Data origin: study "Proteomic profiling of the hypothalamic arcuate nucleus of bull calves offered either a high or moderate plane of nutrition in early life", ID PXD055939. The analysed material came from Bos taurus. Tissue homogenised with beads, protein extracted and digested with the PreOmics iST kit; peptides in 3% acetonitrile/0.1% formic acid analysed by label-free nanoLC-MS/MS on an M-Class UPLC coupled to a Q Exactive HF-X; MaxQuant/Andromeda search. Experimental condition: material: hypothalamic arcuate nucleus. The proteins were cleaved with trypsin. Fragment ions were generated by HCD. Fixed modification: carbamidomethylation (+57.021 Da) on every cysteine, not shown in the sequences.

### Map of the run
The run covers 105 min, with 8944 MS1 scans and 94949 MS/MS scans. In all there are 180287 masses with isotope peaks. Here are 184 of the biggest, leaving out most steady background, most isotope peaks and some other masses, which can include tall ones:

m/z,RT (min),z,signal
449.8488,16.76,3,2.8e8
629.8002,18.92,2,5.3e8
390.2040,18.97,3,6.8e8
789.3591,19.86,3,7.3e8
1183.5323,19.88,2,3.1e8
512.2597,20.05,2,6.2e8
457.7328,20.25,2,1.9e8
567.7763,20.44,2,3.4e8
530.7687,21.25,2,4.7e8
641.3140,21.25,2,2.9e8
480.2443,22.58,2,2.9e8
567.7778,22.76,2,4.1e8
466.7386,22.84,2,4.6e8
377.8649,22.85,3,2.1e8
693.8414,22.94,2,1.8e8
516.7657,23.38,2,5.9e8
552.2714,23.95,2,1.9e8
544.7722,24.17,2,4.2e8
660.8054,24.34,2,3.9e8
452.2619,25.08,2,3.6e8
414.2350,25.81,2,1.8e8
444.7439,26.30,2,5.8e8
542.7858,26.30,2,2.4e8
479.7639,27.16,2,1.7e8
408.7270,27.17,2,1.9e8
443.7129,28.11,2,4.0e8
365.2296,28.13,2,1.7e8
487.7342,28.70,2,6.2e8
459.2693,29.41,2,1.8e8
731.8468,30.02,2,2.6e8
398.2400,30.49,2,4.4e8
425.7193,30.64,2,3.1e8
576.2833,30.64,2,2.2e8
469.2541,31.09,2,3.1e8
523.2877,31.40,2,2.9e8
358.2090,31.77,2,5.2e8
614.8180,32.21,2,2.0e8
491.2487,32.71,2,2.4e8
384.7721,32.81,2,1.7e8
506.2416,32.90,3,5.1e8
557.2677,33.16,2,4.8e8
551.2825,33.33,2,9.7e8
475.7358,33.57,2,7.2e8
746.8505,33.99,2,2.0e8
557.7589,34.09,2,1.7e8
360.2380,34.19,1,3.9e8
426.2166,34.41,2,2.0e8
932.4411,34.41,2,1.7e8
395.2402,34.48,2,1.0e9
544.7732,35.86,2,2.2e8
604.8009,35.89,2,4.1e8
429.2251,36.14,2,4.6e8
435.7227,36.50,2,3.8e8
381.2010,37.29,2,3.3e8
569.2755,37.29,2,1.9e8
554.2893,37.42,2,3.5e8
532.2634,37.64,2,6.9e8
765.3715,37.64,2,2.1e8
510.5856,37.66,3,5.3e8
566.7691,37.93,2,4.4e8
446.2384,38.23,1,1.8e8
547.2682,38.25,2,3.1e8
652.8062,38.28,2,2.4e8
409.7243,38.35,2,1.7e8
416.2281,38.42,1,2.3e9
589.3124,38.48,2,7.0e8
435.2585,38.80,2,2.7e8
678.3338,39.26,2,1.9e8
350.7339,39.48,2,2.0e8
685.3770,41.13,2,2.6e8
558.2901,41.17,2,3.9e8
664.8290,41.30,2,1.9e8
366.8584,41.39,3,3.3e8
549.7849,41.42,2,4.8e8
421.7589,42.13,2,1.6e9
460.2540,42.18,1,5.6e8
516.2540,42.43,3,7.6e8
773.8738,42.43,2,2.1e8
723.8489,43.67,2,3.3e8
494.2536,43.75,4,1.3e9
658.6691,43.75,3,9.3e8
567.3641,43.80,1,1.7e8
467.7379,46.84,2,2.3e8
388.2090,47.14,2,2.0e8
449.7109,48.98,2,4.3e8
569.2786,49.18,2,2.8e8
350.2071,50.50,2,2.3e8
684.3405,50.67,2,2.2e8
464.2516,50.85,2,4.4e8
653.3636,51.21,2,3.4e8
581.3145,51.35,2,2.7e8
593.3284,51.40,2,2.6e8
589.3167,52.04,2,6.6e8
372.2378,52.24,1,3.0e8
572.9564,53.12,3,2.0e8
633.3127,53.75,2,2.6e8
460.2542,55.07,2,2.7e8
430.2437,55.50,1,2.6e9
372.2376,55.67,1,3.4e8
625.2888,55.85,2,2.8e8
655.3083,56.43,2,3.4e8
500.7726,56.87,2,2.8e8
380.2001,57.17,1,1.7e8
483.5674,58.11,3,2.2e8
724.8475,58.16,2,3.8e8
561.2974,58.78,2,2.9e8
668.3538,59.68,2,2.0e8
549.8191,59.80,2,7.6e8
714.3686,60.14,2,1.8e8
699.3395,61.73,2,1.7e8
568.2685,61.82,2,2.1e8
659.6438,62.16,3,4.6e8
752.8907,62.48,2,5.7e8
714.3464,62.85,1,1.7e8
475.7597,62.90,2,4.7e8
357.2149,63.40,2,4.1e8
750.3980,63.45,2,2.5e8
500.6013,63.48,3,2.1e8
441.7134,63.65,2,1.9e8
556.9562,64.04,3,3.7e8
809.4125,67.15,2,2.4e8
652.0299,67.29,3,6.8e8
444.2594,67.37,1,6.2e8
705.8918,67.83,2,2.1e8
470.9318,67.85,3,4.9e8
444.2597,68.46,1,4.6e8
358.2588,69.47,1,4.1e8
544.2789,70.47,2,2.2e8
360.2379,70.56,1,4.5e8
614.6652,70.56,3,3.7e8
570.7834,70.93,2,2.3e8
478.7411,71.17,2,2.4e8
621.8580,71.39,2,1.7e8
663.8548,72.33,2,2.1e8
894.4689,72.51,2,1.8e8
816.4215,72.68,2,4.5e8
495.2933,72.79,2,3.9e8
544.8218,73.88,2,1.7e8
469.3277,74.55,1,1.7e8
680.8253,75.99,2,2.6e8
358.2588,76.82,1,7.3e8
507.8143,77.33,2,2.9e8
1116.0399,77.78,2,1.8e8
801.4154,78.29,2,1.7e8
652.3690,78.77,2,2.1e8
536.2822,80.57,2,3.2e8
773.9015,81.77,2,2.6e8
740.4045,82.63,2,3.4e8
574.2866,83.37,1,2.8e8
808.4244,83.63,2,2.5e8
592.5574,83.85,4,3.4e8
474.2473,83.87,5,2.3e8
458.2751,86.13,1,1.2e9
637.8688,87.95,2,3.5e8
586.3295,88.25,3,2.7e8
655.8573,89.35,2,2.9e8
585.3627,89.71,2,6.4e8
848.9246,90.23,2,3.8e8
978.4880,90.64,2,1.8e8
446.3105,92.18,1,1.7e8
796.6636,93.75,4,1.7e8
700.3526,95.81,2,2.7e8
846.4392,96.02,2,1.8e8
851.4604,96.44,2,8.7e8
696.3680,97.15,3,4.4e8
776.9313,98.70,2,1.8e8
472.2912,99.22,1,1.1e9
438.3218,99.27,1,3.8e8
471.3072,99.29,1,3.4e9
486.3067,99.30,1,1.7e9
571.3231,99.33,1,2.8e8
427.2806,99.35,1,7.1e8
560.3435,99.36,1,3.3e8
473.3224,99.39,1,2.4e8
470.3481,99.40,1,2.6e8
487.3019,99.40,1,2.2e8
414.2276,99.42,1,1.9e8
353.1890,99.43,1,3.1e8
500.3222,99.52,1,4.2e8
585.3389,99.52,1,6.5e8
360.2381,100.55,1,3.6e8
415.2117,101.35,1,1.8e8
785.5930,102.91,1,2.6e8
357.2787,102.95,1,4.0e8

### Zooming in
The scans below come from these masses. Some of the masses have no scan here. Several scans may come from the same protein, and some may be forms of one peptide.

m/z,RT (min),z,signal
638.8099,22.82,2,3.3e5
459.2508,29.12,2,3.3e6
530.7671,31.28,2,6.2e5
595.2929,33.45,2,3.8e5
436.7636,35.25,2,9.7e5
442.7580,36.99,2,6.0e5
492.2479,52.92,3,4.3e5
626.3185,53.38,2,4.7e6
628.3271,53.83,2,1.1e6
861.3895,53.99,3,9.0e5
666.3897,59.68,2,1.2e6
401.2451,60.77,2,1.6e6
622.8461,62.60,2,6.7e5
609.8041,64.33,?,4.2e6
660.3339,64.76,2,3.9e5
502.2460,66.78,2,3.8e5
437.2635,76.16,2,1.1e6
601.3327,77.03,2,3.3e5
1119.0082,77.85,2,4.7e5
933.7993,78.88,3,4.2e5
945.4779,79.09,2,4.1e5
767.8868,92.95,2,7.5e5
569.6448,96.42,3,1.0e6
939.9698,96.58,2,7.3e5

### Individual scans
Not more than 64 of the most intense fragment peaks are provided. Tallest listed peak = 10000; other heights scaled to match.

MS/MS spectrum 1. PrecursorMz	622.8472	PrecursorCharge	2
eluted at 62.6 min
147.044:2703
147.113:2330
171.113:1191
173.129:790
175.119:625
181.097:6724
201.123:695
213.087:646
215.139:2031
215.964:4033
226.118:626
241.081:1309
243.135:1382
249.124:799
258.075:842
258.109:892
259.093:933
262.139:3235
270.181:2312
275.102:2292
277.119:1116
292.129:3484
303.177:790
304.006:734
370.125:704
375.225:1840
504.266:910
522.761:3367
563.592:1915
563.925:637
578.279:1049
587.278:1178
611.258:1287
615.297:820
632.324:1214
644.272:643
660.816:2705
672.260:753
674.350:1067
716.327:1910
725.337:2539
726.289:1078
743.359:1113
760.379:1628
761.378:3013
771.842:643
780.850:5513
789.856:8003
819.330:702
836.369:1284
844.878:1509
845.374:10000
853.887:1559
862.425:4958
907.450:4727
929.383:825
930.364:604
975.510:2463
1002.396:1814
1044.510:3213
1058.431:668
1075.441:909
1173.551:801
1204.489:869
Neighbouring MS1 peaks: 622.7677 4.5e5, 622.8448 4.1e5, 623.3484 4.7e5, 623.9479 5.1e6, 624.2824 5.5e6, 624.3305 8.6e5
Sequence: LGVLTSELEQR, probable
Protein: Coiled-coil domain containing 92 (CCDC92, F6RCN0)
Assignments:
862.425 → y7
761.378 → y6
975.510 → y8
270.181 → b3
171.113 → b2
674.350 → y5
303.177 → y2
175.119 → y1

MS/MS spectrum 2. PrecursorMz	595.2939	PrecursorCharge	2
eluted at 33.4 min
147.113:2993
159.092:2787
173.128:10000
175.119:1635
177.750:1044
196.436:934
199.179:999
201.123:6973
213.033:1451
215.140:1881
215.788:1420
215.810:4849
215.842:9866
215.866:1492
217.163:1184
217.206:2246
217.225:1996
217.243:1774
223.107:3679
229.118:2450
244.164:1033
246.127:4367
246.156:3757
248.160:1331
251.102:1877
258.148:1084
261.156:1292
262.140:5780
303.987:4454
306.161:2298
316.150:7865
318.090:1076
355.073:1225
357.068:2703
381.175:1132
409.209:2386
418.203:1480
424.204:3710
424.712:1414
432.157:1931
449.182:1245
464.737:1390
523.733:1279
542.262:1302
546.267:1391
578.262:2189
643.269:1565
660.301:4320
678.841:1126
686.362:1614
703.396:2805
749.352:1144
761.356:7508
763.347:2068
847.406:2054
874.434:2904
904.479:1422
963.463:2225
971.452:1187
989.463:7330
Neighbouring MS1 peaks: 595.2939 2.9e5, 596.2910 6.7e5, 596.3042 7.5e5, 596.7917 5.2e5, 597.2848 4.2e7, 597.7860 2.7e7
Sequence: SLDLTNQGDAR, secure
Protein: GPRIN family member 3 (GPRIN3, G3N2G3)
Assignments:
173.128 → a2
316.150 → b3
761.356 → y7
989.463 → y9
201.123 → b2
660.301 → y6
246.156 → y2
874.434 → y8
175.119 → y1
418.203 → y4
546.267 → y5
971.452 → y9-H2O
381.175 → y7++

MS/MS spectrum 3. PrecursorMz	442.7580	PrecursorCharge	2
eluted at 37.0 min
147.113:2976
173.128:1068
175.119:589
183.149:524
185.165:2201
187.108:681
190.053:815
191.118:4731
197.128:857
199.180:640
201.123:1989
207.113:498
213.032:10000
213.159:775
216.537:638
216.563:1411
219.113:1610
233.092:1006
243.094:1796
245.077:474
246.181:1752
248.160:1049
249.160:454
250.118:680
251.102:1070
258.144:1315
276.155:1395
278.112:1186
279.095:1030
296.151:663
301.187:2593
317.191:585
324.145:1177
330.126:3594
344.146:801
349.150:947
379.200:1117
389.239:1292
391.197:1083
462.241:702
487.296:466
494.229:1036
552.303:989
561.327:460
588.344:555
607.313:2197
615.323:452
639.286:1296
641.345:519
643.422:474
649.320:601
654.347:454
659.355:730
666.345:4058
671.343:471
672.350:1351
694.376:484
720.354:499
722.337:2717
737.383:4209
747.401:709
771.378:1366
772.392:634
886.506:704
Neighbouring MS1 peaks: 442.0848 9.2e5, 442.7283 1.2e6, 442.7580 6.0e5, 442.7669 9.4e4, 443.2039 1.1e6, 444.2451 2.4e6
Sequence: LVEIEPGK, probable
Protein: Ras-related protein Rab-39B (RAB39B, Q17QU4)
Assignments:
147.113 → y1
301.187 → y3
185.165 → a2
672.350 → y6
213.159 → b2
187.108 → y2-NH3
654.347 → y6-H2O
Likely co-fragmented peptide: FANYIEK [z=2] - b2 219.113, y2 276.155, y3 389.239, y4 552.303, y5 666.345, y6 737.383

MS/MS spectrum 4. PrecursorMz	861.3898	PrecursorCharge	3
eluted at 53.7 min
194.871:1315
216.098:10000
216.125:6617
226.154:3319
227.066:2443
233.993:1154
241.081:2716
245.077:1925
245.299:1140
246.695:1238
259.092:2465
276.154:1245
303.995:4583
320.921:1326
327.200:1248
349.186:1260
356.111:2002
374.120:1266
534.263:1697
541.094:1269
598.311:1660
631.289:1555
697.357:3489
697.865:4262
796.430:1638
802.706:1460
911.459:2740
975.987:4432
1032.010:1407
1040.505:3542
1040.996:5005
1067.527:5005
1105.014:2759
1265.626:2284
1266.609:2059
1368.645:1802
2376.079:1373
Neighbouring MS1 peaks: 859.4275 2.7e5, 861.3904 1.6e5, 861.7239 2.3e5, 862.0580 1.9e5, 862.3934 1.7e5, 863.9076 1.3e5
Sequence: EDEEEEDDVVTPKPPIEPEEEK, secure
Protein: Cytoplasmic dynein 1 intermediate chain 2 (DYNC1I2, Q0III3)
Assignments:
1067.527 → y9
975.987 → y17++
697.865 → y12++ M+1
1040.505 → y18++
697.357 → y12++
1105.014 → y19++
911.459 → y16++
227.066 → b2-H2O
356.111 → b3-H2O
245.077 → b2
534.263 → y9++
598.311 → y10++
796.430 → y14++
631.289 → y5
374.120 → b3
327.200 → internal TPK
276.154 → y2

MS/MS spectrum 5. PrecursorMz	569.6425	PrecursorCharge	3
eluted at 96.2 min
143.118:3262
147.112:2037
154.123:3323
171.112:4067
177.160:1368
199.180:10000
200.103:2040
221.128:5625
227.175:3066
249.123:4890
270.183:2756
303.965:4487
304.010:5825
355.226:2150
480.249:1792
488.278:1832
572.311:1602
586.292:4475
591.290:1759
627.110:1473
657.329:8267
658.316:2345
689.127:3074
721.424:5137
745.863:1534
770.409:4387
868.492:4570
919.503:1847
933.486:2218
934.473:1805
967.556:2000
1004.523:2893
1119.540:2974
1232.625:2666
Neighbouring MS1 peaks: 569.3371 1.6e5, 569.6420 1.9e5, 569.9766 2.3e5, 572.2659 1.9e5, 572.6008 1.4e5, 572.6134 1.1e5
Sequence: ILTFLDAYLASSHQK, secure
Protein: T-complex 11 like 1 (TCP11L1, A0A3Q1LT06)
Assignments:
199.180 → a2
657.329 → y6
586.292 → y5
770.409 → y7
227.175 → b2
1119.540 → y10
1004.523 → y9
1232.625 → y11
933.486 → y8
147.112 → y1

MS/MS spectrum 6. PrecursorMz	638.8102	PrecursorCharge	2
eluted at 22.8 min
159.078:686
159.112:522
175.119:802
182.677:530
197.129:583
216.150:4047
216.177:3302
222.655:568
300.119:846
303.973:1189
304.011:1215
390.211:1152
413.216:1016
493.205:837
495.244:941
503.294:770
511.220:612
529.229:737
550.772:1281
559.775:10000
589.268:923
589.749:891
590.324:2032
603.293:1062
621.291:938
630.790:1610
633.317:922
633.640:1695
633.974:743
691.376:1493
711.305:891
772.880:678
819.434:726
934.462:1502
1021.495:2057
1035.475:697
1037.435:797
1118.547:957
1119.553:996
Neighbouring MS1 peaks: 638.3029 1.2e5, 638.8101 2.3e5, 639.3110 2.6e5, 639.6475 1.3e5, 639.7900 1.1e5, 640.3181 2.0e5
Sequence: ASPSDQTSLSAGR, secure
Protein: GPRIN family member 3 (GPRIN3, G3N2G3)
Assignments:
559.775 → y11++
1021.495 → y10
590.324 → y6
934.462 → y9
691.376 → y7
550.772 → y11-H2O++
390.211 → y4
603.293 → y12++
1119.553 → y11 M+1
1118.547 → y11
300.119 → internal PSD
175.119 → y1
503.294 → y5
529.229 → internal PSDQT
819.434 → y8
159.078 → b2

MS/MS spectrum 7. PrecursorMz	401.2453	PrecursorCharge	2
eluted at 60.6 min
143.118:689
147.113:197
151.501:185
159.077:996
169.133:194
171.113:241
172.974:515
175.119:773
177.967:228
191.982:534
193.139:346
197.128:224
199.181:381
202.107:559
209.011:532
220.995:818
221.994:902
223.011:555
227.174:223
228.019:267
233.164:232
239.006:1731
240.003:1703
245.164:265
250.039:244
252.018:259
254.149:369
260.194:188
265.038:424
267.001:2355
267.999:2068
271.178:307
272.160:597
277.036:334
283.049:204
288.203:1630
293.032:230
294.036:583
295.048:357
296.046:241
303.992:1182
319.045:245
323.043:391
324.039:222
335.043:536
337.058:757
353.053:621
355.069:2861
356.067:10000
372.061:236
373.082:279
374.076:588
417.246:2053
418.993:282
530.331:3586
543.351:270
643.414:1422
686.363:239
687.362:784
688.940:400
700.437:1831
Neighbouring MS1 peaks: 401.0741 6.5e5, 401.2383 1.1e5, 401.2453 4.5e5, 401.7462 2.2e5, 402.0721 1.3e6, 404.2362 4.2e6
Sequence: TGLLELR, secure
Protein: Alpha-1-syntrophin (SNTA1, Q0P5E6)
Assignments:
530.331 → y4
417.246 → y3
700.437 → y6
288.203 → y2
643.414 → y5
159.077 → b2
175.119 → y1
272.160 → b3
254.149 → b3-H2O
271.178 → y2-NH3

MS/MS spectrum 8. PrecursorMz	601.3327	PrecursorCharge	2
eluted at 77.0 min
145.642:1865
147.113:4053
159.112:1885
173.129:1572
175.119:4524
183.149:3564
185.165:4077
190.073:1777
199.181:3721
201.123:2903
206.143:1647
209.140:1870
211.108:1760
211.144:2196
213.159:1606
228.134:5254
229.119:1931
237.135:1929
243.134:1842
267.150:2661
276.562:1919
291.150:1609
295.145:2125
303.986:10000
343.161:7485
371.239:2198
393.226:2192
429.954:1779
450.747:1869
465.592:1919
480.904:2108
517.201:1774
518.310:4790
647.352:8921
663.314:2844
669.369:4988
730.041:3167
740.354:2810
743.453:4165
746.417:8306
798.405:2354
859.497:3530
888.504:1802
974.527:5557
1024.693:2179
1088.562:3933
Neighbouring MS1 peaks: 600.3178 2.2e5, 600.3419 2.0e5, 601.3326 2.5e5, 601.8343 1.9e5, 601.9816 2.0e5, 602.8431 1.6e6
Sequence: INDLVEFPVR, secure
Protein: Ubiquitin carboxyl-terminal hydrolase 19 (USP19, F1MUD4)
Assignments:
647.352 → y5
746.417 → y6
343.161 → b3
974.527 → y8
228.134 → b2
518.310 → y4
175.119 → y1
1088.562 → y9
859.497 → y7
371.239 → y3
211.108 → b2-NH3

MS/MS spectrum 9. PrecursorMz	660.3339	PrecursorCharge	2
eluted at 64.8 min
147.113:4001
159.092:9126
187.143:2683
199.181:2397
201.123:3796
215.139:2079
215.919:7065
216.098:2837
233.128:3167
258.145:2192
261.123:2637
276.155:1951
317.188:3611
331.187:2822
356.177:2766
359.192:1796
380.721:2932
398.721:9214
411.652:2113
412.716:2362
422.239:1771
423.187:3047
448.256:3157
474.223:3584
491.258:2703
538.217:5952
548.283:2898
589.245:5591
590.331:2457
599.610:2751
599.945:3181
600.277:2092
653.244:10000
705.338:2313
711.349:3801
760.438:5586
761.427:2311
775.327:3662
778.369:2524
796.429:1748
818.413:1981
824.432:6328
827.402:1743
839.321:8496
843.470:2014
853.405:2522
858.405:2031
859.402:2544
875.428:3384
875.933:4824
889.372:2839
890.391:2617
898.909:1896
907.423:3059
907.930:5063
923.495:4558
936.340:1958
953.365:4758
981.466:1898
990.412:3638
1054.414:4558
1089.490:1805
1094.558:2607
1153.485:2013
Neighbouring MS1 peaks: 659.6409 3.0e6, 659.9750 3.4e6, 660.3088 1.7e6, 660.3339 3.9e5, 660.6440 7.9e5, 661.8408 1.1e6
Sequence: no confident match

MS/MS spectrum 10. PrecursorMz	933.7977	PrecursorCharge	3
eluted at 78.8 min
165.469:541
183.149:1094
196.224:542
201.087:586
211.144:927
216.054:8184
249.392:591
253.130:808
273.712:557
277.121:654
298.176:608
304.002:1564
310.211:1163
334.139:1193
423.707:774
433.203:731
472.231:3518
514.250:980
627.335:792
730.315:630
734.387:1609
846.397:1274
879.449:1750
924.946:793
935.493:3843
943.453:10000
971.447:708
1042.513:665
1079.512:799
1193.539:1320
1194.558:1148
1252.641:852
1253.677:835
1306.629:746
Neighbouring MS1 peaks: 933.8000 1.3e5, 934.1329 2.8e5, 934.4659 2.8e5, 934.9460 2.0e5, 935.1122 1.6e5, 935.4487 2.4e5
Sequence: EAEALLQSM(ox)GLTAESPIVPPPM(ox)SPSSK, probable
Protein: Cytoplasmic dynein 1 intermediate chain 2 (DYNC1I2, Q0III3)
Assignments:
943.453 → y9
472.231 → y9++
879.449 → y9-CH4SO
846.397 → y8
310.211 → internal PIV
514.250 → b5
1252.641 → y12
253.130 → y5++
627.335 → b6
423.707 → y8++
971.447 → b9-H2O
1042.513 → y10
298.176 → internal SPI
201.087 → b2
Likely co-fragmented peptide: FEGVELNTDEPPM(ox)VFK [z=2] - b3 334.139, y6 734.387, y9 1079.512, y11 1306.629

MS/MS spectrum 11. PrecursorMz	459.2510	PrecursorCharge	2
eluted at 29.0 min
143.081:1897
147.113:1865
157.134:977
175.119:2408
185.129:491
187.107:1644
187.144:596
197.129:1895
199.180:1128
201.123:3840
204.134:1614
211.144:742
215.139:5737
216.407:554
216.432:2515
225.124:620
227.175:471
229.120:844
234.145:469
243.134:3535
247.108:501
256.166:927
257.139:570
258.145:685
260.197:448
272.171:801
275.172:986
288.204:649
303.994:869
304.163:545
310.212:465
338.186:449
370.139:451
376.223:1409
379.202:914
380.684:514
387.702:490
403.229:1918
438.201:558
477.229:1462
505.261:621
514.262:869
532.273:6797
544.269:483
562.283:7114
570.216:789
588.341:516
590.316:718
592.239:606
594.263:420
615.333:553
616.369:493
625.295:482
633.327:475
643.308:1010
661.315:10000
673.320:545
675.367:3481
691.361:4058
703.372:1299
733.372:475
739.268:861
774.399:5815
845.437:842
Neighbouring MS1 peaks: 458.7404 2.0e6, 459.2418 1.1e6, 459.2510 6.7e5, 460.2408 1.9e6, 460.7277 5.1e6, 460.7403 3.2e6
Sequence: ELIGETAGK, secure
Protein: Argininosuccinate lyase (ASL, Q3SZJ0)
Assignments:
562.283 → y6
215.139 → a2
243.134 → b2
675.367 → y7
147.113 → y1
187.107 → y2-NH3
204.134 → y2
376.223 → y4
275.172 → y3
258.145 → y3-NH3
505.261 → y5
225.124 → b2-H2O
544.269 → y6-H2O
338.186 → y7++

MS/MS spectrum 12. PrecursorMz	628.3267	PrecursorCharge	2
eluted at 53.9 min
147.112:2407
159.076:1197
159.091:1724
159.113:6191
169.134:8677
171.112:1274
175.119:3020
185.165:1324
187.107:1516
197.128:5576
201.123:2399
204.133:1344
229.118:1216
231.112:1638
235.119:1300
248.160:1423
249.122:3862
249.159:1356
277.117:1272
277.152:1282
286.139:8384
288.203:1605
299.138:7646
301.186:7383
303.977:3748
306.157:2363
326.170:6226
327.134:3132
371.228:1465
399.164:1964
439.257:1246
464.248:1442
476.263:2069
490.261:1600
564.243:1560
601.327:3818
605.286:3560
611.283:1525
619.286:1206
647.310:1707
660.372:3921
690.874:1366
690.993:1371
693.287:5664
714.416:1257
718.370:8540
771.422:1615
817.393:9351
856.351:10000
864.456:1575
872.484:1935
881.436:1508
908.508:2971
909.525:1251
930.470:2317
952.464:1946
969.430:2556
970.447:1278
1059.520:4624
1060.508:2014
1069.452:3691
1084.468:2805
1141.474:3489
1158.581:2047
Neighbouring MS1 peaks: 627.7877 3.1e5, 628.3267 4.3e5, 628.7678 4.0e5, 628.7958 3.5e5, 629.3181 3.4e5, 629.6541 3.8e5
Sequence: PVELPEDSLEK, secure
Protein: T-complex 11 like 1 (TCP11L1, A0A3Q1LT06)
Assignments:
817.393 → y7
169.134 → a2
326.170 → b3
197.128 → b2
1059.520 → y9
147.112 → y1
930.470 → y8
1158.581 → y10
371.228 → y3-H2O
439.257 → b4

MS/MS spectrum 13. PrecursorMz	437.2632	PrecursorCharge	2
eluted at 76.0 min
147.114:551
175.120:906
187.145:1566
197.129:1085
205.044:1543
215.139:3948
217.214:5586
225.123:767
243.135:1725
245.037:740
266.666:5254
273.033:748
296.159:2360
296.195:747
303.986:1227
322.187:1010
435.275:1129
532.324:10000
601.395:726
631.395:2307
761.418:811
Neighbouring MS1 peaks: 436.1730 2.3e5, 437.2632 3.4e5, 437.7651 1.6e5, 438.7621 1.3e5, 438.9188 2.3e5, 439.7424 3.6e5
Sequence: EIVPLFR, secure
Protein: T-complex 11 like 1 (TCP11L1, A0A3Q1LT06)
Assignments:
532.324 → y4
266.666 → y4++
215.139 → a2
631.395 → y5
243.135 → b2
435.275 → y3
197.129 → internal VP
322.187 → y2
175.120 → y1
225.123 → b2-H2O

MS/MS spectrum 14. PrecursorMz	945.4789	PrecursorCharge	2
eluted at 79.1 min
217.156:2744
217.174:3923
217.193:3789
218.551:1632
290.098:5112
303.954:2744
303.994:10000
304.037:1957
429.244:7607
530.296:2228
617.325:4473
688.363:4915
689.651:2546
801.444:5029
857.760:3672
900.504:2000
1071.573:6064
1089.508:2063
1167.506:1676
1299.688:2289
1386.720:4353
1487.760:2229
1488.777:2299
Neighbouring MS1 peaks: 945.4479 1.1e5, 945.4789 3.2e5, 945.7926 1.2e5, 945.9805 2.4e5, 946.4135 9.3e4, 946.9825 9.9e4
Sequence: SSDLTSDLGNVLASTPNAK, secure
Protein: Isoform 2 of Acyl-CoA-binding domain-containing protein 5 (ACBD5, P07106-2) (or a close relative)
Assignments:
429.244 → y4
1071.573 → y11
290.098 → b3
801.444 → y8
688.363 → y7
617.325 → y6
1386.720 → y14
1299.688 → y13
1487.760 → y15
530.296 → y5
1089.508 → b11
900.504 → y9

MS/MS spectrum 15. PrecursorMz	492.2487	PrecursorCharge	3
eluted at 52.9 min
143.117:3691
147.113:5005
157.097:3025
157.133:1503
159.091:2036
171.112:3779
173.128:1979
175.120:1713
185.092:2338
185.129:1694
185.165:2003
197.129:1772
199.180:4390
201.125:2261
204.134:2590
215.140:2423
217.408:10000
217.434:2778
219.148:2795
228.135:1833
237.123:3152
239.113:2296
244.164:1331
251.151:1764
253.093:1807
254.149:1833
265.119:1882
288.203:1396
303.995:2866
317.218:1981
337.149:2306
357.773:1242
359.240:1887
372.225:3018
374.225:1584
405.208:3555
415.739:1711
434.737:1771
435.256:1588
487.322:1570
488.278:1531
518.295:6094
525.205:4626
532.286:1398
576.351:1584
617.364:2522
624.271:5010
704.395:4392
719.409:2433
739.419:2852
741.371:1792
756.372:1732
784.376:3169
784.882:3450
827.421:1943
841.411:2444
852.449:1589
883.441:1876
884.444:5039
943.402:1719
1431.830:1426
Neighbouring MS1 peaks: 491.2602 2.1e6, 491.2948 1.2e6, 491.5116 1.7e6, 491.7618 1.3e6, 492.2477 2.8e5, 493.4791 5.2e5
Sequence: DHSGQVFSVISNGK, secure
Protein: Thrombospondin-1 (THBS1, Q28178)
Assignments:
518.295 → y5
624.271 → b6
147.113 → y1
525.205 → b5
704.395 → y7
405.208 → y4
204.134 → y2
617.364 → y6
253.093 → b2

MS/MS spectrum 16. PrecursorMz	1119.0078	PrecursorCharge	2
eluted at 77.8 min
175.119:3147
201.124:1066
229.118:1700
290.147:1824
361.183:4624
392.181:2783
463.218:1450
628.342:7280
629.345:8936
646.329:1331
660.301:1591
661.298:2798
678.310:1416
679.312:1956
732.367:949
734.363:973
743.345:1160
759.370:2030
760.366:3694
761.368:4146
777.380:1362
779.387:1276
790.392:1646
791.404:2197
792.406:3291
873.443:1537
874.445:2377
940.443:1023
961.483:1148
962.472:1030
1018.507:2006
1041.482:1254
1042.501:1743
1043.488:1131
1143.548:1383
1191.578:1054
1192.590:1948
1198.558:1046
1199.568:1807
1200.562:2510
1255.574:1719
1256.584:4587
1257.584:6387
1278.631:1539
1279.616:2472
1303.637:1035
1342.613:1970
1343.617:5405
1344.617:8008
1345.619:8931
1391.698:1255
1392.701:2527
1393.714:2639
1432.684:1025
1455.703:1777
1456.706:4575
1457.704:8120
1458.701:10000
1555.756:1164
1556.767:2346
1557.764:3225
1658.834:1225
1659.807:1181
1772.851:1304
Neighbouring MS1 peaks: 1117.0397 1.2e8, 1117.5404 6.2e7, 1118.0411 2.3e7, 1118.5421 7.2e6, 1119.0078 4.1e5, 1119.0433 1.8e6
Sequence: SSDSEQGLEDAVEVSDEALQK at M+1, uncertain
Protein: T-complex 11 like 1 (TCP11L1, A0A3Q1LT06), if the peptide is right
Assignments:
1018.507 → y9
790.392 → y7
1303.637 → y12
1432.684 → y13

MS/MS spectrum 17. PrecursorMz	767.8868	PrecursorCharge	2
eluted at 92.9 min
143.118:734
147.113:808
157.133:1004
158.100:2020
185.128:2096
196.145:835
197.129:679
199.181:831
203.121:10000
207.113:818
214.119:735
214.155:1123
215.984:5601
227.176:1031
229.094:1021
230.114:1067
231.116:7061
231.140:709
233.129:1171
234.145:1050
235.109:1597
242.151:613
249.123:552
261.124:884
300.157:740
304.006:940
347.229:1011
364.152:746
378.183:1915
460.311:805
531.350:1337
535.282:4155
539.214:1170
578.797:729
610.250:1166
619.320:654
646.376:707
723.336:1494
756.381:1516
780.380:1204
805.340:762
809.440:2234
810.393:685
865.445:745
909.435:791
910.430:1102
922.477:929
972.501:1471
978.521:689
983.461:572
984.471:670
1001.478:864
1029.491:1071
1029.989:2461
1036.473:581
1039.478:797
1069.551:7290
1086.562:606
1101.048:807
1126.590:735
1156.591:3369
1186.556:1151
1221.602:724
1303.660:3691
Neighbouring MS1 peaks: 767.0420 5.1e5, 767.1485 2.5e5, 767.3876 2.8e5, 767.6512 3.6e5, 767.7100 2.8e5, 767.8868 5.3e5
Sequence: MVFSPYYDAILSK at M+1, secure
Protein: T-complex 11 like 1 (TCP11L1, A0A3Q1LT06)
Assignments:
203.121 → a2
1069.551 → y9
231.116 → b2
535.282 → y9++
1303.660 → y11
1156.591 → y10
809.440 → y7
185.128 → internal AI
378.183 → b3
235.109 → internal FS
723.336 → internal PYYDAI
972.501 → y8
531.350 → y5
233.129 → internal PY-CO
539.214 → internal PYYD
610.250 → internal PYYDA
234.145 → y2
227.176 → internal IL
347.229 → y3
157.133 → internal AI-CO
261.124 → internal PY
199.181 → internal IL-CO
207.113 → internal FS-CO
147.113 → y1
460.311 → y4
300.157 → internal DAI
578.797 → y10++
646.376 → y6

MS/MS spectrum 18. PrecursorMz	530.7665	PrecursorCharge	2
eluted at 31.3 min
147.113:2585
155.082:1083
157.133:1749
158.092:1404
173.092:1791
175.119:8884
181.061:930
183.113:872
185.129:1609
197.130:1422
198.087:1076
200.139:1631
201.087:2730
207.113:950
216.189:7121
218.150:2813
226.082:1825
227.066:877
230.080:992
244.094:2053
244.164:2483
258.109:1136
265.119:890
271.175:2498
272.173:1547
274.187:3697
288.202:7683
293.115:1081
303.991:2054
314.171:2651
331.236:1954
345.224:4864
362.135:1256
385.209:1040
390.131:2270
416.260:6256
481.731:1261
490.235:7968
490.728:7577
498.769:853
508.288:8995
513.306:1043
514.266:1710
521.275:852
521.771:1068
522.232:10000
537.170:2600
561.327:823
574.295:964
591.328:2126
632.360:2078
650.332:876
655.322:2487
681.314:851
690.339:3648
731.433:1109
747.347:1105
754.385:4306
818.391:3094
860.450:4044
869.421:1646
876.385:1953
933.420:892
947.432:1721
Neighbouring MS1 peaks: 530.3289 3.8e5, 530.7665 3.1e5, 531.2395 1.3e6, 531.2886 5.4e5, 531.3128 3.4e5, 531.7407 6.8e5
Sequence: AEGLSEAEVR, favoured
Protein: WD repeat-containing protein 81 (WDR81, A0A3S5ZPK5), if the peptide is right
Assignments:
175.119 → y1
860.450 → y8
274.187 → y2
690.339 → y6
201.087 → b2
173.092 → a2
158.092 → y1-NH3
258.109 → b3
Likely co-fragmented peptide: QDYM(ox)YAVR [z=2] - b2 244.094, y3 345.224, y4 508.288, y5 655.322, y6 818.391

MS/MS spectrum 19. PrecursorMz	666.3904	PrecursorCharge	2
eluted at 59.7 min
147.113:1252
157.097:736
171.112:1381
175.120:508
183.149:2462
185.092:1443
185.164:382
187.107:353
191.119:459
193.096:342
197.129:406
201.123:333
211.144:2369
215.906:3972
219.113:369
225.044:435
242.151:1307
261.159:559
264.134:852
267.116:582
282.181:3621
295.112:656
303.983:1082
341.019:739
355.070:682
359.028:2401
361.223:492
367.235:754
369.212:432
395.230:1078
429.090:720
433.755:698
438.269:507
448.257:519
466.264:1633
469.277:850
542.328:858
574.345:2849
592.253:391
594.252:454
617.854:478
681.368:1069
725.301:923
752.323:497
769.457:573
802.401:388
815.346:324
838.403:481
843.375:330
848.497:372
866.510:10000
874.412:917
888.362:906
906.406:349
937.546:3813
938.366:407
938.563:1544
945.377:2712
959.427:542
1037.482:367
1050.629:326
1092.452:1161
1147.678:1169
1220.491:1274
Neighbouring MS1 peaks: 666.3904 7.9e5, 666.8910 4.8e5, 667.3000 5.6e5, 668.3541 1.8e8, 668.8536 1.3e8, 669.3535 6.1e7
Sequence: PSPIAPGGLGPIQK, secure
Protein: T-complex 11 like 1 (TCP11L1, A0A3Q1LT06)
Assignments:
866.510 → y9
937.546 → y10
282.181 → internal PIA
574.345 → y12++
466.264 → b5
185.092 → b2
147.113 → y1
1147.678 → y12
395.230 → b4
542.328 → y5
264.134 → b3-H2O
469.277 → y10++
367.235 → a4
157.097 → a2
433.755 → y9++
769.457 → y8
448.257 → b5-H2O
438.269 → a5
617.854 → y13++
369.212 → internal SPIA
1050.629 → y11

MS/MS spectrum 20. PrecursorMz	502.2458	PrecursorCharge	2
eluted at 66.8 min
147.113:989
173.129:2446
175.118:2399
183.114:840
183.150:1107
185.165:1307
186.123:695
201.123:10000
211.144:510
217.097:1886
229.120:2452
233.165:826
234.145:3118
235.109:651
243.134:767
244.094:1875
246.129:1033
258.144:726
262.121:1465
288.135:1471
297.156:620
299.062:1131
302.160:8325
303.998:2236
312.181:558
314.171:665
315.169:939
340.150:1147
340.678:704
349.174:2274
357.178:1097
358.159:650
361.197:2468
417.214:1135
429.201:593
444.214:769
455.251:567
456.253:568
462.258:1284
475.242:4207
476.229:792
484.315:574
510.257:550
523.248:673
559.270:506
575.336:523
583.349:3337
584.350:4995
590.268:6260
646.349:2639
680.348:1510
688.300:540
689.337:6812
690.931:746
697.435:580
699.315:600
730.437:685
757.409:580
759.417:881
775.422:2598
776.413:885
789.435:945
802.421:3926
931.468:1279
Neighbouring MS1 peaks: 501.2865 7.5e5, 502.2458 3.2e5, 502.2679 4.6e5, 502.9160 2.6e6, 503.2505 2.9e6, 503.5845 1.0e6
Sequence: EDLGLDWR, probable
Protein: Ubiquitin carboxyl-terminal hydrolase 19 (USP19, F1MUD4)
Assignments:
361.197 → y2
175.118 → y1
340.150 → b3-H2O
759.417 → y6
476.229 → y3
358.159 → b3
510.257 → b5-H2O

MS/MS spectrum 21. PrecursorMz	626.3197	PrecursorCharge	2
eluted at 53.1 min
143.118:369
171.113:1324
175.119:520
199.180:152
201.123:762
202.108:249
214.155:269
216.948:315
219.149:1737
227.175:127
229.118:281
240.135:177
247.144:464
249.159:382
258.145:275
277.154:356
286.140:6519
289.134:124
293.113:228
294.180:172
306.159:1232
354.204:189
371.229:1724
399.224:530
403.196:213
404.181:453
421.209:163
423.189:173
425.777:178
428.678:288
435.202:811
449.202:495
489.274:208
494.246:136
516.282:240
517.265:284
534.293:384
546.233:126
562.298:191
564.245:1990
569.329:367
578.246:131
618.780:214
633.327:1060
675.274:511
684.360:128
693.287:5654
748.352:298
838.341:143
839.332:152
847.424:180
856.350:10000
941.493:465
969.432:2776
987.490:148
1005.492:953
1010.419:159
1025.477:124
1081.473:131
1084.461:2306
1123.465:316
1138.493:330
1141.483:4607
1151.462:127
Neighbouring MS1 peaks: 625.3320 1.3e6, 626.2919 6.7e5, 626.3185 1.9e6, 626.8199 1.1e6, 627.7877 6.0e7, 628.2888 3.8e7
Sequence: FVGTVDPIM(ox)EK, probable
Protein: Argininosuccinate lyase (ASL, Q3SZJ0)
Assignments:
219.149 → a2
633.327 → y5
1005.492 → y9
941.493 → y9-CH4SO
247.144 → b2
569.329 → y5-CH4SO
748.352 → y6
258.145 → y2-H2O
847.424 → y7
423.189 → y3
987.490 → y9-H2O
494.246 → y9-H2O++
684.360 → y6-CH4SO

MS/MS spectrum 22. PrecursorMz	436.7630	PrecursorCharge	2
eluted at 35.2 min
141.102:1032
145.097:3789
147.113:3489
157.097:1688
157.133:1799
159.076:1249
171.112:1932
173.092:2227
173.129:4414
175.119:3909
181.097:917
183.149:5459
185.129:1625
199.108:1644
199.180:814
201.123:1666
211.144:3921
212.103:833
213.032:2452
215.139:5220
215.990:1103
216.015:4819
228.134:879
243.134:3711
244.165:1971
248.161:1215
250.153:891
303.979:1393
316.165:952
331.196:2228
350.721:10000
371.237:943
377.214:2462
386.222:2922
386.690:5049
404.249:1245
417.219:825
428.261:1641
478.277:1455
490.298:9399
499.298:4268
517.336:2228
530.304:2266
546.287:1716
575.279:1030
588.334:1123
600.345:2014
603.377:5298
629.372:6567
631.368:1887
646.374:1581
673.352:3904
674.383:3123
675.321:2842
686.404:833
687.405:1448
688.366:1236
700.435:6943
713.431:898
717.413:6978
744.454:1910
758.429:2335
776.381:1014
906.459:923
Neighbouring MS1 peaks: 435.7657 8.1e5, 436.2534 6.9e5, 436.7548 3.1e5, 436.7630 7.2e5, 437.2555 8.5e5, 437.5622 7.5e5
Sequence: TAPLITTR, secure
Protein: Alpha-1-syntrophin (SNTA1, Q0P5E6)
Assignments:
350.721 → y6++
490.298 → y4
700.435 → y6
603.377 → y5
175.119 → y1
145.097 → a2
377.214 → y3
173.092 → b2

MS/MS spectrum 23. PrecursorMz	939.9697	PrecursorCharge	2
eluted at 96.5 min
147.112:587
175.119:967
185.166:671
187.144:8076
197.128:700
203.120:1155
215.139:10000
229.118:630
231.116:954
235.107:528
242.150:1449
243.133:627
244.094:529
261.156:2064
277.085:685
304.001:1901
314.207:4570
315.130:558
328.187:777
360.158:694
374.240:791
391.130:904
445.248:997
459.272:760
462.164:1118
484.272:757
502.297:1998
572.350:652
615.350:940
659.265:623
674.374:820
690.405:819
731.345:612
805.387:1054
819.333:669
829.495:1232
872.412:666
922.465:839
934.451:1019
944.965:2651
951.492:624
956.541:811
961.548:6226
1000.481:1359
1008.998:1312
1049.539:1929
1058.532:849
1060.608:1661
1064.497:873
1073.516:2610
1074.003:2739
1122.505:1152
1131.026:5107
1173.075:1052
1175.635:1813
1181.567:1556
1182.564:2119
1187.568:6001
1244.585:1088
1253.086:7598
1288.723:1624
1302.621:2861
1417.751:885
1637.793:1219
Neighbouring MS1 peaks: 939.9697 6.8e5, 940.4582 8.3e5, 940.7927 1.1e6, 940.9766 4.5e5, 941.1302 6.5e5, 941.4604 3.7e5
Sequence: M(ox)ENAELDVPIQSIFTR, probable
Protein: Thrombospondin-1 (THBS1, Q28178)
Assignments:
961.548 → y8
1175.635 → y10
1060.608 → y9
1288.723 → y11
462.164 → b4
175.119 → y1
391.130 → b3
1417.751 → y12
277.085 → b2
819.333 → b7

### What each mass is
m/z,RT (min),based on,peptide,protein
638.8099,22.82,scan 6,ASPSDQTSLSAGR,GPRIN3
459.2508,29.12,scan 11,ELIGETAGK,ASL
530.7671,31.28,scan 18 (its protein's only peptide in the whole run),AEGLSEAEVR (uncertain),"WDR81, if the peptide is right (rests on one peptide)"
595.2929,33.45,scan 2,SLDLTNQGDAR,GPRIN3
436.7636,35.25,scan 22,TAPLITTR,SNTA1
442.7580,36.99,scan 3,LVEIEPGK,RAB39B
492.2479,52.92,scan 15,DHSGQVFSVISNGK,THBS1
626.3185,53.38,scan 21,FVGTVDPIM(ox)EK,ASL
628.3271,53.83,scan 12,PVELPEDSLEK,TCP11L1
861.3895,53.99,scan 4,EDEEEEDDVVTPKPPIEPEEEK,DYNC1I2
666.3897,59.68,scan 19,PSPIAPGGLGPIQK,TCP11L1
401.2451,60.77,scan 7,TGLLELR,SNTA1
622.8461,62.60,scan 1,LGVLTSELEQR,CCDC92
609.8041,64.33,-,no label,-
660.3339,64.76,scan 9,no label,-
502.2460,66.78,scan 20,EDLGLDWR,USP19
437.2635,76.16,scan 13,EIVPLFR,TCP11L1
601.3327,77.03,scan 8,INDLVEFPVR,USP19
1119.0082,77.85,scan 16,SSDSEQGLEDAVEVSDEALQK at M+1 (uncertain),"TCP11L1, if the peptide is right"
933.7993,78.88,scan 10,EAEALLQSM(ox)GLTAESPIVPPPM(ox)SPSSK,DYNC1I2
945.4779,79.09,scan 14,SSDLTSDLGNVLASTPNAK,ACBD5 (or a close relative)
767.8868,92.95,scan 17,MVFSPYYDAILSK at M+1,TCP11L1
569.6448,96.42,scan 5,ILTFLDAYLASSHQK,TCP11L1
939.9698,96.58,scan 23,M(ox)ENAELDVPIQSIFTR,THBS1

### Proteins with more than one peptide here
- Scans 2 and 6: 2 peptides of GPRIN family member 3 (GPRIN3, G3N2G3). These scans cover residues 463-475 and 524-534 of its 780 residues.
- Scans 4 and 10: 2 peptides of Cytoplasmic dynein 1 intermediate chain 2 (DYNC1I2, Q0III3). These scans cover residues 59-85 and 144-165 of its 612 residues.
- Scans 5, 12, 13, 17 and 19: 5 peptides of T-complex 11 like 1 (TCP11L1, A0A3Q1LT06). These scans cover residues 92-102, 207-213, 446-474 and 492-504 of its 509 residues. Scan 16 may belong here too.
- Scans 7 and 22: 2 peptides of Alpha-1-syntrophin (SNTA1, Q0P5E6). These scans cover residues 10-16 and 340-347 of its 505 residues.
- Scans 8 and 20: 2 peptides of Ubiquitin carboxyl-terminal hydrolase 19 (USP19, F1MUD4). These scans cover residues 54-61 and 1166-1175 of its 1363 residues.
- Scans 11 and 21: 2 peptides of Argininosuccinate lyase (ASL, Q3SZJ0). These scans cover residues 13-23 and 98-106 of its 473 residues.
- Scans 15 and 23: 2 peptides of Thrombospondin-1 (THBS1, Q28178). These scans cover residues 111-124 and 174-189 of its 1170 residues.